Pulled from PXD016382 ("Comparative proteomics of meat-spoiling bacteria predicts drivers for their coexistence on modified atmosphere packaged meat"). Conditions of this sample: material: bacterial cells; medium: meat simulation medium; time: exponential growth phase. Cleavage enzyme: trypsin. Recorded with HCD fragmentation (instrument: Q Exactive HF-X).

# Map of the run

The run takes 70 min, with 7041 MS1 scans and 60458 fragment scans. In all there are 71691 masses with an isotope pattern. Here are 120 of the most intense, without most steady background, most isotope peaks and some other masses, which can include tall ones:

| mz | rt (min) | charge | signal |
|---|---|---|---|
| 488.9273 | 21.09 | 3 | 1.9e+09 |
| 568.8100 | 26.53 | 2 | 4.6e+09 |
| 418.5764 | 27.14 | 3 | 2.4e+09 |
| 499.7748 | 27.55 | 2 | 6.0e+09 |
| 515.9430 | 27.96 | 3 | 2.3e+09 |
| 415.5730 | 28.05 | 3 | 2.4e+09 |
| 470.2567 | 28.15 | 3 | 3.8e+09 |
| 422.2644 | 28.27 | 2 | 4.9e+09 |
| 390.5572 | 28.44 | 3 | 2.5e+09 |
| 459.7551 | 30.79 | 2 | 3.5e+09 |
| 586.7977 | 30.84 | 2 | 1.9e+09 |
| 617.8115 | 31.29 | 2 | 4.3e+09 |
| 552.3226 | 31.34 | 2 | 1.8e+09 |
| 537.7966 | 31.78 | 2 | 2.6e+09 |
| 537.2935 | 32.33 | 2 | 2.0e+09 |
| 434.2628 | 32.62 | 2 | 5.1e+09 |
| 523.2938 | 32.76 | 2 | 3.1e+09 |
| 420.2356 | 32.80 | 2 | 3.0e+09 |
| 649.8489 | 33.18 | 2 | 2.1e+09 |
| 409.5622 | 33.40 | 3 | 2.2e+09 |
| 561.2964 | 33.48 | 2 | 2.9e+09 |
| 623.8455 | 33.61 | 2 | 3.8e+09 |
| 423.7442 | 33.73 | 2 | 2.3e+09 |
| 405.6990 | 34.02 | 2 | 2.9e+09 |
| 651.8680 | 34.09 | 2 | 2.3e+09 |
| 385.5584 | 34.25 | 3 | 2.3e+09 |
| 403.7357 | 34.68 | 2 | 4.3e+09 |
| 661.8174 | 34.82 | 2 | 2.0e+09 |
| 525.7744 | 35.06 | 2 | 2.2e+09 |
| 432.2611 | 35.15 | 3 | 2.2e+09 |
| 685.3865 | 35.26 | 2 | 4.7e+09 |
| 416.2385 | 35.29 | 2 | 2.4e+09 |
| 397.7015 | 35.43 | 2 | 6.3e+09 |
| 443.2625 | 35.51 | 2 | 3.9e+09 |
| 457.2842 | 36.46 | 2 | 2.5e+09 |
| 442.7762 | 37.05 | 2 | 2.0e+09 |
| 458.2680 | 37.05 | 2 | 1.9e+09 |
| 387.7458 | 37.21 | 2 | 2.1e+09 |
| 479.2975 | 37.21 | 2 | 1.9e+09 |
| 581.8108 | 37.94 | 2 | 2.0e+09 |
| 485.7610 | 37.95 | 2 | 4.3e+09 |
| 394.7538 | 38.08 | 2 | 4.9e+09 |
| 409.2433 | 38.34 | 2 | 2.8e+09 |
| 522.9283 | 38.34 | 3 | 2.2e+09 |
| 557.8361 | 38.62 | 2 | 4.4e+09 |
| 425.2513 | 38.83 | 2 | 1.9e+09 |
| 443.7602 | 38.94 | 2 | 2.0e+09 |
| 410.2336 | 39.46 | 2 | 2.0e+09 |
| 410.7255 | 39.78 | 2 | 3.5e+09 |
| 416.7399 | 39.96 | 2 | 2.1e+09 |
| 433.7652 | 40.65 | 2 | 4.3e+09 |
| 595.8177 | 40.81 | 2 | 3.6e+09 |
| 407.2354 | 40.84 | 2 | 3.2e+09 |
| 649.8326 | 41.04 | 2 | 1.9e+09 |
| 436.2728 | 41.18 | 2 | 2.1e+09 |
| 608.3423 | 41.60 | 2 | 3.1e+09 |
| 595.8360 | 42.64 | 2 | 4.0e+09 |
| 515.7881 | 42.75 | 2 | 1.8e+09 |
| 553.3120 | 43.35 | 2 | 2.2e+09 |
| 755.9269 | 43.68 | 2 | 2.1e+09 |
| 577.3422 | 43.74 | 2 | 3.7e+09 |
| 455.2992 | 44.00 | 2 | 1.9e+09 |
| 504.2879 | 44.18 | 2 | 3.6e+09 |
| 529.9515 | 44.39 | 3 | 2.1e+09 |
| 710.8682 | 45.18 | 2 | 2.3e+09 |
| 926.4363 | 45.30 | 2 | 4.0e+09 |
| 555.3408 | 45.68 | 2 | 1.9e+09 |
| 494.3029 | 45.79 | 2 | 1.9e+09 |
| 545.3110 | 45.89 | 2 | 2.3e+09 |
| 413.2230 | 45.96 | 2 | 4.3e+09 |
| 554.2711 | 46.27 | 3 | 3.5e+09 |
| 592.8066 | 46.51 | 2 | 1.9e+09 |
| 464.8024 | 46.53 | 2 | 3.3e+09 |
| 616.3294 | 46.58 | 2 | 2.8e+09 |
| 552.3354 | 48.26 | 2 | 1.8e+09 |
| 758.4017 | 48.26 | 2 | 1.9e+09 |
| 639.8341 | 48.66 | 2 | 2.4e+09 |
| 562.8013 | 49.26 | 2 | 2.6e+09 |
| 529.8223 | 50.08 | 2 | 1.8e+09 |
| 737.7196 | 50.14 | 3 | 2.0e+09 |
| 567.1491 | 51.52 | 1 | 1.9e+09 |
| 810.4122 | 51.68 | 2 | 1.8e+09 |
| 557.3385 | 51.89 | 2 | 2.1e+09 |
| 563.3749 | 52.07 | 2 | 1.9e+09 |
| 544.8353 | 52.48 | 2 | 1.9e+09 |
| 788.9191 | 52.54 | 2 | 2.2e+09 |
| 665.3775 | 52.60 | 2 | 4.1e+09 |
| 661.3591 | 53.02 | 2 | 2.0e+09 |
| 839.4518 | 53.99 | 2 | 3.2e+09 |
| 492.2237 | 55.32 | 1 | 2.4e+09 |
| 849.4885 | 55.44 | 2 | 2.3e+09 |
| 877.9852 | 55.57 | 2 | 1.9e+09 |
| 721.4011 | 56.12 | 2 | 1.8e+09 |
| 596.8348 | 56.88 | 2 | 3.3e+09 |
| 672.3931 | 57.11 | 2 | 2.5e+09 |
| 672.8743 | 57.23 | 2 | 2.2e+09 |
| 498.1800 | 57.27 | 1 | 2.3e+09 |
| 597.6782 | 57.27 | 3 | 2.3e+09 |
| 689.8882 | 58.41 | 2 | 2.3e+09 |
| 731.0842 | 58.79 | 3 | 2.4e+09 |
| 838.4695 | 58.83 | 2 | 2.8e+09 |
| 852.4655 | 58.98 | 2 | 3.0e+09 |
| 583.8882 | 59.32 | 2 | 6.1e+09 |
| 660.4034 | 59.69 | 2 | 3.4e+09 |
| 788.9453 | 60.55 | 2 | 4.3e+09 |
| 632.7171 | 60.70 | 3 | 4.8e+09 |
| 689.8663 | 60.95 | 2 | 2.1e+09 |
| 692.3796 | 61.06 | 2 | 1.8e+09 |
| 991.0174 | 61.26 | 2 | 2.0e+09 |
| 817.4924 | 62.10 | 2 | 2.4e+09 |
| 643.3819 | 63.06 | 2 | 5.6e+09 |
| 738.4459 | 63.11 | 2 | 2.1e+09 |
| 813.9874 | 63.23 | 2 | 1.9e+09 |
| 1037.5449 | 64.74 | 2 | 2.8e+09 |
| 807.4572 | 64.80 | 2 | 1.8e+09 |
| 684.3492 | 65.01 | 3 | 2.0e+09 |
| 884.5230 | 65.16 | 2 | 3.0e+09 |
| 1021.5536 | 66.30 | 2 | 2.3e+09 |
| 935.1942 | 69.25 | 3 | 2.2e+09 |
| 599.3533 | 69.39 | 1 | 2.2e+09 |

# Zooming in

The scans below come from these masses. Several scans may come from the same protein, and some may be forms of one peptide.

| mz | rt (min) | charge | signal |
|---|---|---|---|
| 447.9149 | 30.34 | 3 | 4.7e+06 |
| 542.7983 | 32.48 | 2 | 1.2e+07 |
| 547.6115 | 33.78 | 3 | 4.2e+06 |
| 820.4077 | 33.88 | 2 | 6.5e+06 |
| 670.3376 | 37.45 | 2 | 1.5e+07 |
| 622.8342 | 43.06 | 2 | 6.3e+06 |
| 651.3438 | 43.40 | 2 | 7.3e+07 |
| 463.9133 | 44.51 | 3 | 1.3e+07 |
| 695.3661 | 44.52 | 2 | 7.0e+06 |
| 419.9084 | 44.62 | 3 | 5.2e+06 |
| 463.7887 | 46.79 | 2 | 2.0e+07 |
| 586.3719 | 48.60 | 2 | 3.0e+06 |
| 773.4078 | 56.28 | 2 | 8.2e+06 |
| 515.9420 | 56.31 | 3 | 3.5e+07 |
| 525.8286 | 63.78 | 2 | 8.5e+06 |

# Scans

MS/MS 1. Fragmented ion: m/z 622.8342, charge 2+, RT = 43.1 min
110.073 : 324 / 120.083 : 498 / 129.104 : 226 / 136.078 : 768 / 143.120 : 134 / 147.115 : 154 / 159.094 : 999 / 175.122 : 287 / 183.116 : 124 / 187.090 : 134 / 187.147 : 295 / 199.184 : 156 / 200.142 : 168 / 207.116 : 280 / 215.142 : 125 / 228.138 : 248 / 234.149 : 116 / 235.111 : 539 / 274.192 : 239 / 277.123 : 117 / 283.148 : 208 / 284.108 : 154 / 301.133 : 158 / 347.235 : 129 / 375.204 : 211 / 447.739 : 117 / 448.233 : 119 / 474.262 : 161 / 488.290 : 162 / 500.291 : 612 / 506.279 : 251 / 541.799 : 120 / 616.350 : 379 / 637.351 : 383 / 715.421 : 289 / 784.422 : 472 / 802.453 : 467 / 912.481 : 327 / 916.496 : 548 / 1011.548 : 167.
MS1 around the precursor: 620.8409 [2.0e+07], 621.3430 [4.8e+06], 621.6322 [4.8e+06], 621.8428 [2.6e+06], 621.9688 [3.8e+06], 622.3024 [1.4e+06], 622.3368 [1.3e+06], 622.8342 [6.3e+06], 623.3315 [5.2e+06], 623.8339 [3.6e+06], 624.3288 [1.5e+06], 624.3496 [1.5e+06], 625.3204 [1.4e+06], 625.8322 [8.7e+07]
Peak annotations:
175.122  y1 +R
375.204  y3 +AE
488.290  y4 +I
616.350  y5 +Q
715.421  y6 +V
802.453  y7 +S
916.496  y8 +N
159.094  imm(W)
Ranking:
1. AAWNSVQIAER 99%

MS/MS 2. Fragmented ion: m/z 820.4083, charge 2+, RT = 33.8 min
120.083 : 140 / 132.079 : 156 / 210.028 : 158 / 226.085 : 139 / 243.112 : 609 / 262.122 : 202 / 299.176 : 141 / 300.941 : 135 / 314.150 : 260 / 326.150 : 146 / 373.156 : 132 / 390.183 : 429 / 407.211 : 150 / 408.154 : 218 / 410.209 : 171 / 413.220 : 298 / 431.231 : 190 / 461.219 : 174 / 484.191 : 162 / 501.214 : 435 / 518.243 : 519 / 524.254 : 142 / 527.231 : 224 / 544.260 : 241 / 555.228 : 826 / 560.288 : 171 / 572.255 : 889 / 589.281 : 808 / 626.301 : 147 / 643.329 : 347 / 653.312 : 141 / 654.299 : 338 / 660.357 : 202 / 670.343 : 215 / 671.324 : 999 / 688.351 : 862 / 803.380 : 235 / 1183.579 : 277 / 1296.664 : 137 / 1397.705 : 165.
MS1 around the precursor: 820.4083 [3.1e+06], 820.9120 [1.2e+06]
Peak annotations:
1183.579  y10
1296.664  y11 +I
1397.705  y12 +T
243.112  b2 +NQ
226.085  b2-NH3
326.150  b3-H2O
Ranking:
1. NQTIDYVETTRGDK 60%

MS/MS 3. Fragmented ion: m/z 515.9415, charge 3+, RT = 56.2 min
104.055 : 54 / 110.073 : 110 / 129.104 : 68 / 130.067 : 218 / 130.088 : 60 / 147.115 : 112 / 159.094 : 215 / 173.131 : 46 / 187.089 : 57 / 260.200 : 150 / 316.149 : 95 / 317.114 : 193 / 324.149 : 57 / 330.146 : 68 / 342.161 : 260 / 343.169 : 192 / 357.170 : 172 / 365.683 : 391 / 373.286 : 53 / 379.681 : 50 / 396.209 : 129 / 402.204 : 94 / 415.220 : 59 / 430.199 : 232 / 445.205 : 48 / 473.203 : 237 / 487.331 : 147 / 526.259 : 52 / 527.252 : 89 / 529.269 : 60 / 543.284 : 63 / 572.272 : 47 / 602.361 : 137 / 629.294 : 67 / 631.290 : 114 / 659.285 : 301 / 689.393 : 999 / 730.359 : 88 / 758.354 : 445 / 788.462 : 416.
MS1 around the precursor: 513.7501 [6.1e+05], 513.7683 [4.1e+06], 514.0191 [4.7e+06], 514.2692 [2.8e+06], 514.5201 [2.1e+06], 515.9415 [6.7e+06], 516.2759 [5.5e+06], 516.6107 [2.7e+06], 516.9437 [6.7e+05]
Peak annotations:
147.115  y1 +K
260.200  y2 +L
373.286  y3 +L
487.331  y4 +N
602.361  y5 +D
689.393  y6 +S
788.462  y7 +V
342.161  b3 +GFH
473.203  b4 +M
659.285  b5 +W
330.146  b5²⁺
758.354  b6 +V
379.681  b6²⁺
129.104  y1-H2O
130.088  y1-NH3
187.089  b2-H2O
324.149  b3-H2O
445.205  a4
631.290  a5
730.359  a6
317.114  int. SDN
430.199  int. SDNL
104.055  imm(M)
110.073  imm(H)
159.094  imm(W)
Ranking:
1. GFHMWVVSDNLLK 99%

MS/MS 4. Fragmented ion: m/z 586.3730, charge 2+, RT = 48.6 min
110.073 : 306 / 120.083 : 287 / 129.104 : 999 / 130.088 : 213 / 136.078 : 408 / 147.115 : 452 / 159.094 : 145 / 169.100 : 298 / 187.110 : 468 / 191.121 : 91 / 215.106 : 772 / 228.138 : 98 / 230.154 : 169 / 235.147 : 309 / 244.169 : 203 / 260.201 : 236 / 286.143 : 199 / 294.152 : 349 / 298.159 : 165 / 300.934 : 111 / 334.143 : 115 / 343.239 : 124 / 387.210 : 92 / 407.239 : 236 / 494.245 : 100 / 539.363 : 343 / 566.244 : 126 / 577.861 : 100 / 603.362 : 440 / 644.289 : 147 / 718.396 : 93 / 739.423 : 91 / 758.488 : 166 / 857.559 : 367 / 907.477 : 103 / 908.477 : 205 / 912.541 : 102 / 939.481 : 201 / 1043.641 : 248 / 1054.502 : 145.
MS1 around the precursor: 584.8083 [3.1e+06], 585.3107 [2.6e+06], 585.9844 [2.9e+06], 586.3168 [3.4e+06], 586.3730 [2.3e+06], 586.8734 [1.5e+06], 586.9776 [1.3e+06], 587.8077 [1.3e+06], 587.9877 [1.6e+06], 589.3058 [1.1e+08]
Peak annotations:
147.115  y1 +K
260.201  y2 +L
758.488  y7
857.559  y8 +V
1043.641  y9 +W
407.239  b7²⁺
912.541  b8 +V
129.104  y1-H2O
130.088  y1-NH3
298.159  b2-NH3
577.861  precursor-NH3²⁺
159.094  imm(W)
Ranking:
1. KWVQLASVLK 99%

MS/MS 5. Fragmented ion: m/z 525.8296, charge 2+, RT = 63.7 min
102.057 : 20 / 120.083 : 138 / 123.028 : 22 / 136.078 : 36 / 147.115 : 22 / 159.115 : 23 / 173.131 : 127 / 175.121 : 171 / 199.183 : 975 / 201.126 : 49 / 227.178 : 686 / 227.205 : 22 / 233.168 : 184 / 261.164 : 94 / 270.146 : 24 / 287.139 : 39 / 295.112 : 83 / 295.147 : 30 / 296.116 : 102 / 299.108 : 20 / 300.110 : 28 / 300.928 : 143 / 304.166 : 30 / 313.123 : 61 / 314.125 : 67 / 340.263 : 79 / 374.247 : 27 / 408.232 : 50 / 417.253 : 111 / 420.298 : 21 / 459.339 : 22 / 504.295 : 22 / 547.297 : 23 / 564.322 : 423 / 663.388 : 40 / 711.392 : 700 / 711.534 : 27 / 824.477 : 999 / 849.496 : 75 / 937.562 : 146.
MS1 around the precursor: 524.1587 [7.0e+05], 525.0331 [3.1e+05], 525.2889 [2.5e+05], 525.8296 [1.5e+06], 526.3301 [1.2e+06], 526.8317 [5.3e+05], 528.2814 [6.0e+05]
Peak annotations:
175.121  y1 +R
304.166  y2 +E
417.253  y3 +I
564.322  y4 +F
711.392  y5 +F
824.477  y6 +L
937.562  y7 +L
227.178  b2 +LL
340.263  b3 +L
287.139  y2-NH3
547.297  y4-NH3
199.183  a2
233.168  int. LF-CO
261.164  int. LF
295.147  int. FF
374.247  int. LLF
408.232  int. LFF
102.057  imm(E)
120.083  imm(F)
Ranking:
1. LLLFFIER 99%

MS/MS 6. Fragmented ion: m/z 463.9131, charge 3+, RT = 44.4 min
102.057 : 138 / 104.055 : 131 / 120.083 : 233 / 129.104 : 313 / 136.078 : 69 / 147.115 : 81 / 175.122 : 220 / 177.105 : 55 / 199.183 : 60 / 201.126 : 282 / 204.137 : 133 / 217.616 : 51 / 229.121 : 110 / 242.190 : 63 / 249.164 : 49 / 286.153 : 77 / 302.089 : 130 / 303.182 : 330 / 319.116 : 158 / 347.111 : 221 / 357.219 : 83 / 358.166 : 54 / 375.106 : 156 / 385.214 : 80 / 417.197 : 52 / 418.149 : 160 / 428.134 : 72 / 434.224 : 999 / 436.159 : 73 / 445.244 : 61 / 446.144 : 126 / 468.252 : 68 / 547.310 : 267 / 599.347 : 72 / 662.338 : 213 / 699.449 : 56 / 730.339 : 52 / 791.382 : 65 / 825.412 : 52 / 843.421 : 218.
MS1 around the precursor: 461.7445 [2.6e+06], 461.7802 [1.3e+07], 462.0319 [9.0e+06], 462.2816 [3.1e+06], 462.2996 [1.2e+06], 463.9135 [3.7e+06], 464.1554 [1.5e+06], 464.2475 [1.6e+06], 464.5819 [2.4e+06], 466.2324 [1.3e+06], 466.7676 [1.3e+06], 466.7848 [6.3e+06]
Peak annotations:
175.122  y1 +R
303.182  y2 +Q
434.224  y3 +M
217.616  y3²⁺
547.310  y4 +I
662.338  y5 +D
791.382  y6 +E
242.190  b2 +LK
357.219  b3 +D
599.347  b5 +LE
843.421  b7 +ED
286.153  y2-NH3
417.197  y3-NH3
825.412  b7-H2O
201.126  int. DL-CO
229.121  int. DL
358.166  int. DLE
102.057  imm(E)
104.055  imm(M)
Ranking:
1. LKDLEEDIMQR 98%

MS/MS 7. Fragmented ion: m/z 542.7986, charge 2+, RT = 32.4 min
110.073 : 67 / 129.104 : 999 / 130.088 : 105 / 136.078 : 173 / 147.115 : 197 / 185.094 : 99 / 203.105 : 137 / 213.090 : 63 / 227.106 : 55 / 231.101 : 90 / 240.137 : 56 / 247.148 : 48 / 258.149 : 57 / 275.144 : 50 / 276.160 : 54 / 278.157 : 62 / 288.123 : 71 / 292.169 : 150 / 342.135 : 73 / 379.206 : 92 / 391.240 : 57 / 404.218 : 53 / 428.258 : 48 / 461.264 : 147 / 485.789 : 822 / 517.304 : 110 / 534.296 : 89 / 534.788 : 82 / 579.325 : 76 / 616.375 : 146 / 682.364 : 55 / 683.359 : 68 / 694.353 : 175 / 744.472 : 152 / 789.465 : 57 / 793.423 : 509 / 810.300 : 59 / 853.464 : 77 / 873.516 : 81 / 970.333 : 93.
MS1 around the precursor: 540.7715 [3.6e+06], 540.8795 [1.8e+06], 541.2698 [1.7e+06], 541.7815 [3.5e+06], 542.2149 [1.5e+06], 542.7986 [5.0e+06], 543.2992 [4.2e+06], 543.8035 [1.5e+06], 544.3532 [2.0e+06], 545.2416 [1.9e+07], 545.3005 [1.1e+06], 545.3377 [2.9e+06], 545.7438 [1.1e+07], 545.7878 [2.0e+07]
Peak annotations:
147.115  y1 +K
278.157  y2 +M
379.206  y3 +T
579.325  y5 +TV
694.353  y6 +D
793.423  y7 +V
461.264  y8²⁺ +K
292.169  b2 +YK
391.240  b3 +V
404.218  b7²⁺
129.104  y1-H2O
130.088  y1-NH3
275.144  b2-NH3
136.078  imm(Y)
Ranking:
1. YKVDTVTMK 99%

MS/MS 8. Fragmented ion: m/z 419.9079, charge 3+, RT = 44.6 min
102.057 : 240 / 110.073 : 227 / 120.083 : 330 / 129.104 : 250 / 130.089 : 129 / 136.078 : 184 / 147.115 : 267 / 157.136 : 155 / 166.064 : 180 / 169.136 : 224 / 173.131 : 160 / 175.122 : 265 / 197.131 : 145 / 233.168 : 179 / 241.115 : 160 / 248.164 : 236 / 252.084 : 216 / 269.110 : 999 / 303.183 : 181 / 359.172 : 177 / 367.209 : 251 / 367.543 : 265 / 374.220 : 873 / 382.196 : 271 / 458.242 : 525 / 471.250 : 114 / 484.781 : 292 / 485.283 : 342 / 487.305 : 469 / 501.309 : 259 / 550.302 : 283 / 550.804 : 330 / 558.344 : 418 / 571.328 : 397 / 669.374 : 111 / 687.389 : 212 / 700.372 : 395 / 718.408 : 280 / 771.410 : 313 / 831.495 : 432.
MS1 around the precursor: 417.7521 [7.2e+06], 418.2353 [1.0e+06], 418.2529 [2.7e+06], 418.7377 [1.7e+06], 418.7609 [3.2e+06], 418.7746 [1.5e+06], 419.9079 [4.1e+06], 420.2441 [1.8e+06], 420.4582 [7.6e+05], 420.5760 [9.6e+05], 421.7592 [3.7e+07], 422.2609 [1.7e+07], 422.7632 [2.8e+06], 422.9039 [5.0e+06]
Peak annotations:
175.122  y1 +R
303.183  y2 +Q
374.220  y3 +A
487.305  y4 +L
558.344  y5 +A
687.389  y6 +E
359.172  b3 +SRD
458.242  b4 +V
571.328  b5 +L
700.372  b6 +E
771.410  b7 +A
669.374  y6-H2O
102.057  imm(E)
Ranking:
1. SRDVLEALAQR 99%

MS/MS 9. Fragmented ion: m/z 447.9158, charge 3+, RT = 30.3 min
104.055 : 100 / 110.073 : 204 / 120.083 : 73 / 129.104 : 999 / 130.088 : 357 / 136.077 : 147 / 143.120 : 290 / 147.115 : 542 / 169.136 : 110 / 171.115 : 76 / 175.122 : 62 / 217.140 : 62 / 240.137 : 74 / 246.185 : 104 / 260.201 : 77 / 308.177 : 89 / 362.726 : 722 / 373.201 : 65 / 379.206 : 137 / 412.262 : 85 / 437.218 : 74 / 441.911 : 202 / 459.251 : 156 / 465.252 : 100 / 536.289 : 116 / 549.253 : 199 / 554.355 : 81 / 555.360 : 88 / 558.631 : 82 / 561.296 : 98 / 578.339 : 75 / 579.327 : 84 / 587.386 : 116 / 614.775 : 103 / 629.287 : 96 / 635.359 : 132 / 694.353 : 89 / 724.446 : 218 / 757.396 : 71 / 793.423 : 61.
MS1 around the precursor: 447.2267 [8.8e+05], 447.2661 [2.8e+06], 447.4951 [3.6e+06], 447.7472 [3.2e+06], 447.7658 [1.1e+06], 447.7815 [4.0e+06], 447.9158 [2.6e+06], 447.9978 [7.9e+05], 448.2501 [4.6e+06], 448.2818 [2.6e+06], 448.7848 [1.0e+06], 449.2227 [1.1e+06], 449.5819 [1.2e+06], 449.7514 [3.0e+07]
Relative to scan 7, the neutral mass is about 257.14 Da heavier. Shared peaks include scan 7's y1, y3, y5, y6 and y7.
Peak annotations:
147.115  y1 +K
379.206  y3 +TM
579.327  y5 +TV
694.353  y6 +D
793.423  y7 +V
129.104  y1-H2O
130.088  y1-NH3
240.137  b2-H2O
373.201  b6-H2O²⁺
441.911  precursor-H2O³⁺
104.055  imm(M)
136.077  imm(Y)
Ranking:
1. EKYKVDTVTMK 99%
Looks chimeric with: AVHEVVLK (2+), giving b2 171.115, y2 260.201, b3 308.177, b4 437.218, b5 536.289, y5 587.386, b6 635.359, y6 724.446

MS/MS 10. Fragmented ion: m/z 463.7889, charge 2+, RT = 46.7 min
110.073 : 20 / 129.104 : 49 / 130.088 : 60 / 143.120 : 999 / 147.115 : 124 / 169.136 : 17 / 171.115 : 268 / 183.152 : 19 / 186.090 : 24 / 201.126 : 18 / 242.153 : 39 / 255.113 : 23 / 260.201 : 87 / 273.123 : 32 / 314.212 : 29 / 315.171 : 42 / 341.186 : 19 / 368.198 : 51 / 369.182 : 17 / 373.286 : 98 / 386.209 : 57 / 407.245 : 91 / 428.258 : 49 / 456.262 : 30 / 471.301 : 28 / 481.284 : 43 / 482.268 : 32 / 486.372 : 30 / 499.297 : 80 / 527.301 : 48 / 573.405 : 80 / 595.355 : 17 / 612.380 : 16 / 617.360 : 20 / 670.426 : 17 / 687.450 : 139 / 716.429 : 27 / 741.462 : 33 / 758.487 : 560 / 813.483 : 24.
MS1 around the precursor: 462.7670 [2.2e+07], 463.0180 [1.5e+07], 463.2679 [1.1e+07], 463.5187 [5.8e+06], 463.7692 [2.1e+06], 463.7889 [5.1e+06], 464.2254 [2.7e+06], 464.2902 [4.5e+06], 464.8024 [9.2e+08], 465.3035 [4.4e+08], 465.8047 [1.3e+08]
Peak annotations:
147.115  y1 +K
260.201  y2 +I
373.286  y3 +I
617.360  y5 +DE
716.429  y6 +V
813.483  y7 +P
407.245  y7²⁺
129.104  y1-H2O
130.088  y1-NH3
183.152  a2
Ranking:
1. LPVDEIIK 99%

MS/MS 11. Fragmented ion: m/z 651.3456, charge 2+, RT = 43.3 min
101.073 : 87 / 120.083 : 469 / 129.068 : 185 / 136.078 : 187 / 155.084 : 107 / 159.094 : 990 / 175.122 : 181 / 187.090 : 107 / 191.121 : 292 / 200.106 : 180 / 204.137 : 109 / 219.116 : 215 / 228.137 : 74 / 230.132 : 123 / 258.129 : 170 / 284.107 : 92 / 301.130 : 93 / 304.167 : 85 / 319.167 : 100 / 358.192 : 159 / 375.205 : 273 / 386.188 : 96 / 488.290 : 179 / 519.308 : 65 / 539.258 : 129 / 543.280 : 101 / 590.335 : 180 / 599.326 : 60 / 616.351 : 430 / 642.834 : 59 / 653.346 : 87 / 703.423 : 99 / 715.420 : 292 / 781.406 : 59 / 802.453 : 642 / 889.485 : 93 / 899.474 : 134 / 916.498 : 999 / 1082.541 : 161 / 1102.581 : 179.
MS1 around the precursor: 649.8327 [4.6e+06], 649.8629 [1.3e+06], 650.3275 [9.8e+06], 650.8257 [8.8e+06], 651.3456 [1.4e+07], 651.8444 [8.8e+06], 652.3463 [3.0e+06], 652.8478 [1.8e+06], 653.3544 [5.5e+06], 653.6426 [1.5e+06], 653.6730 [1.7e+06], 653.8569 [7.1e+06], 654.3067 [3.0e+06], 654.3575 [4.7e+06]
Relative to scan 1, this peptide measures about 57.02 Da heavier. Recurring here: scan 1's y1, y3, y4, y5, y6, y7 and y8.
Peak annotations:
175.122  y1 +R
304.167  y2 +E
375.205  y3 +A
488.290  y4 +I
616.351  y5 +Q
715.420  y6 +V
802.453  y7 +S
916.498  y8 +N
1102.581  y9 +W
129.068  b2 +GA
200.106  b3 +A
386.188  b4 +W
599.326  y5-NH3
899.474  y8-NH3
543.280  y9-NH3²⁺
101.073  a2
358.192  a4
642.834  precursor-NH3²⁺
228.137  int. VQ
230.132  int. AW-CO
258.129  int. AW
159.094  imm(W)
Ranking:
1. GAAWNSVQIAER 99%

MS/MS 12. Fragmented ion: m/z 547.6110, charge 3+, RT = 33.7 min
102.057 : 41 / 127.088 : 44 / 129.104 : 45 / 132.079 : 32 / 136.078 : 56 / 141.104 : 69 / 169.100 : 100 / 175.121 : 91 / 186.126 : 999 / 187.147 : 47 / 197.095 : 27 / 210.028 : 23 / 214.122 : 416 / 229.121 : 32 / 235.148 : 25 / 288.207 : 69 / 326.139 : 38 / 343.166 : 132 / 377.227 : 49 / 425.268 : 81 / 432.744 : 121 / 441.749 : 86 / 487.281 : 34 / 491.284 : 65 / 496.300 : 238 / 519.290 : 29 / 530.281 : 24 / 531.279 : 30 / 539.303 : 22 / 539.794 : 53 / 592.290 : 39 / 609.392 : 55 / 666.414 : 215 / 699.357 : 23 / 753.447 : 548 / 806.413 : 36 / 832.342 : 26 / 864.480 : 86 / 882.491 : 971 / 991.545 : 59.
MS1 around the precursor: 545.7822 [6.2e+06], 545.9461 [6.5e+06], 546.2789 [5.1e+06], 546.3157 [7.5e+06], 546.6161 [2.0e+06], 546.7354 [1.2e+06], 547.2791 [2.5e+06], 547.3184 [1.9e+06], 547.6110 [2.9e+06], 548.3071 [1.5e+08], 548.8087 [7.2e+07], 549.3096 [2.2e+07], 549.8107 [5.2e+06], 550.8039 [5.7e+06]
Peak annotations:
806.413  y7
592.290  y10²⁺ +DYV
699.357  y12²⁺ +TI
136.078  imm(Y)
Ranking:
1. NQTIDYVETTRGDK at M+1 45%

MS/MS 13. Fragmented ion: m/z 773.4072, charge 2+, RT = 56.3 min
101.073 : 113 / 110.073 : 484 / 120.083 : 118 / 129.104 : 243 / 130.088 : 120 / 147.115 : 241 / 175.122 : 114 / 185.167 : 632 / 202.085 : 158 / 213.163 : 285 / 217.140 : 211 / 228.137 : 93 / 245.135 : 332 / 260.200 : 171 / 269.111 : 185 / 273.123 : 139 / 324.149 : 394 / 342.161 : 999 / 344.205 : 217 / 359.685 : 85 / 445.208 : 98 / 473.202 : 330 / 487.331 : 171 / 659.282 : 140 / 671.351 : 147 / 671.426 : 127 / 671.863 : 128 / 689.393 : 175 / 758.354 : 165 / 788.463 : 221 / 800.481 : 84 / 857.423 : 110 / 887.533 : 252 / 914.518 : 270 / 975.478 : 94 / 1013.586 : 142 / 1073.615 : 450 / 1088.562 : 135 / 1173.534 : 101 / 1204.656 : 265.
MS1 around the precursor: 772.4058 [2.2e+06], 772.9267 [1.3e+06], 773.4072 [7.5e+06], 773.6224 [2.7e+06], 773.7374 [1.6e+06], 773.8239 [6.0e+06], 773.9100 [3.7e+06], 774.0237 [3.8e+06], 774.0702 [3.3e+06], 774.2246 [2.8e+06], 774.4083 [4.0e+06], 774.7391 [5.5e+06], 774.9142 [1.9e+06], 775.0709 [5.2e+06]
The same neutral mass as scan 3, in a different charge state and at about the same time. Shared peaks include scan 3's b4, b5, b6, y1, y2, y4, y6 and y7.
Peak annotations:
147.115  y1 +K
260.200  y2 +L
487.331  y4 +NL
689.393  y6 +SD
788.463  y7 +V
887.533  y8 +V
1073.615  y9 +W
1204.656  y10 +M
342.161  b3 +GFH
473.202  b4 +M
659.282  b5 +W
758.354  b6 +V
857.423  b7 +V
1173.534  b10 +SDN
129.104  y1-H2O
130.088  y1-NH3
324.149  b3-H2O
445.208  a4
228.137  int. NL
269.111  int. HM
110.073  imm(H)
120.083  imm(F)
Ranking:
1. GFHMWVVSDNLLK 99%

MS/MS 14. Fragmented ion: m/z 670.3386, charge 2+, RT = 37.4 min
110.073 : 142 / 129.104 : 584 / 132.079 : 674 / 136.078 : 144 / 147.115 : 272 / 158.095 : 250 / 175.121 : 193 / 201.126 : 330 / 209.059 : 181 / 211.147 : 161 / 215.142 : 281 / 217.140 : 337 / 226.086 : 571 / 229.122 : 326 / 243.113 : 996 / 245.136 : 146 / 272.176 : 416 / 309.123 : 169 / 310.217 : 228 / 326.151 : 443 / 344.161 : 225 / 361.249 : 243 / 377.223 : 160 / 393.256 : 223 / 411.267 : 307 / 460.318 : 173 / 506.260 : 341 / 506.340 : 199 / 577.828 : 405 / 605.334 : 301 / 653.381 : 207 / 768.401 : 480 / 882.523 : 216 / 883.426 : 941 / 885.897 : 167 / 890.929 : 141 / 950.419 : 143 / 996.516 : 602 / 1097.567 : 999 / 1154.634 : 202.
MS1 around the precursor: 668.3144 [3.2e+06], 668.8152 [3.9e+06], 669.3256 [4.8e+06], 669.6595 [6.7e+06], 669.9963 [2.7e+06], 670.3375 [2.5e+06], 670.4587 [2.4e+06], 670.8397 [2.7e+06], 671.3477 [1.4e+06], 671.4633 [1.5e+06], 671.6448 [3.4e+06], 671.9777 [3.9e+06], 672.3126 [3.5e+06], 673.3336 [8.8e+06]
Peak annotations:
175.121  y1 +R
377.223  y3 +TT
506.260  y4 +E
605.334  y5 +V
768.401  y6 +Y
883.426  y7 +D
996.516  y8 +I
1097.567  y9 +T
243.113  b2 +NQ
344.161  b3 +T
158.095  y1-NH3
226.086  b2-NH3
326.151  b3-H2O
201.126  int. ID-CO
215.142  int. TI
229.122  int. ID
136.078  imm(Y)
Ranking:
1. NQTIDYVETTR 99%

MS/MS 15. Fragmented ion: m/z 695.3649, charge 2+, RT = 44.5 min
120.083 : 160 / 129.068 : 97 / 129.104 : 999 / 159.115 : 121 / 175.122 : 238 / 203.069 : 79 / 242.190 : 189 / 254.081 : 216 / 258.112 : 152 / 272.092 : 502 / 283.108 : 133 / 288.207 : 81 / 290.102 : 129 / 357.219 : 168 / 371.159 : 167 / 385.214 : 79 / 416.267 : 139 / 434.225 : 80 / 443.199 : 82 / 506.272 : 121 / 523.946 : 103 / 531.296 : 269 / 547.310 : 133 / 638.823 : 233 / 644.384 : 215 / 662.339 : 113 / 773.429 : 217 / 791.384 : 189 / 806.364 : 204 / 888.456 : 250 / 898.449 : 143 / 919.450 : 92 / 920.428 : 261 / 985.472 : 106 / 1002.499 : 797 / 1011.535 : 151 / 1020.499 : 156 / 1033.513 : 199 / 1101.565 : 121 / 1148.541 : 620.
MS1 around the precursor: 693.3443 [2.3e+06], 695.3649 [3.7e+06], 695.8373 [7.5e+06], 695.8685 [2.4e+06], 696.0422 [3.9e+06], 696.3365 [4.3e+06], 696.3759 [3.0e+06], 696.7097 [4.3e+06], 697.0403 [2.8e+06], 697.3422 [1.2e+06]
Same neutral mass as scan 6, at another charge and at about the same time. Recurring here: scan 6's b2, b3, y1, y3, y4, y5 and y6.
Peak annotations:
175.122  y1 +R
434.225  y3 +MQ
547.310  y4 +I
662.339  y5 +D
791.384  y6 +E
920.428  y7 +E
1033.513  y8 +L
1148.541  y9 +D
638.823  y10²⁺ +K
242.190  b2 +LK
357.219  b3 +D
Ranking:
1. LKDLEEDIMQR 99%
Looks chimeric with: DSSVNDEIDQLR (2+), giving b2 203.069, y2 288.207, b3 290.102, y3 416.267, y4 531.296, y5 644.384, y6 773.429, y7 888.456, y8 1002.499, y9 1101.565

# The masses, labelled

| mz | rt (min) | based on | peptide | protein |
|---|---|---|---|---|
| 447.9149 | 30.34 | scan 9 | EKYKVDTVTMK | NAD(P)/FAD-dependent oxidoreductase (A0A1D2KAW5) |
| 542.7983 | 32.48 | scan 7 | YKVDTVTMK | NAD(P)/FAD-dependent oxidoreductase (A0A1D2KAW5) |
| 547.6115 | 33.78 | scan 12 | NQTIDYVETTRGDK at M+1 (only a guess) | NAD(P)/FAD-dependent oxidoreductase (A0A1D2KAW5), if the peptide is right |
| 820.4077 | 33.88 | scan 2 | NQTIDYVETTRGDK (uncertain) | NAD(P)/FAD-dependent oxidoreductase (A0A1D2KAW5), if the peptide is right |
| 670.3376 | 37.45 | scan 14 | NQTIDYVETTR | NAD(P)/FAD-dependent oxidoreductase (A0A1D2KAW5) |
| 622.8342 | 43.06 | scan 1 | AAWNSVQIAER | asd |
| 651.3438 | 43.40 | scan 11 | GAAWNSVQIAER | asd |
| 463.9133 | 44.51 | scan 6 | LKDLEEDIMQR | NAD(P)/FAD-dependent oxidoreductase (A0A1D2KAW5) |
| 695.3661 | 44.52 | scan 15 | LKDLEEDIMQR | NAD(P)/FAD-dependent oxidoreductase (A0A1D2KAW5) |
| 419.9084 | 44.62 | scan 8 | SRDVLEALAQR | NAD(P)/FAD-dependent oxidoreductase (A0A1D2KAW5) |
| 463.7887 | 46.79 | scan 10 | LPVDEIIK | NAD(P)/FAD-dependent oxidoreductase (A0A1D2KAW5) |
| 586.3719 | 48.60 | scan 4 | KWVQLASVLK | NAD(P)/FAD-dependent oxidoreductase (A0A1D2KAW5) |
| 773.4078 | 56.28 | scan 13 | GFHMWVVSDNLLK | asd |
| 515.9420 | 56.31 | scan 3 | GFHMWVVSDNLLK | asd |
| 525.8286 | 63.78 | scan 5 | LLLFFIER | NAD(P)/FAD-dependent oxidoreductase (A0A1D2KAW5) |

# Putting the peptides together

- Scans 1, 3, 11 and 13: 3 peptides of Aspartate-semialdehyde dehydrogenase (asd, A0A1D2LWF2). These scans cover residues 315-339 of its 346 residues.
- Scans 4, 5, 6, 7, 8, 9, 10, 14 and 15: 8 peptides of NAD(P)/FAD-dependent oxidoreductase (CNY62_09535, A0A1D2KAW5). These scans cover residues 55-62, 109-119, 140-150, 261-271, 280-290, 311-318 and 334-343 of its 431 residues. Scans 2 and 12 may belong here too.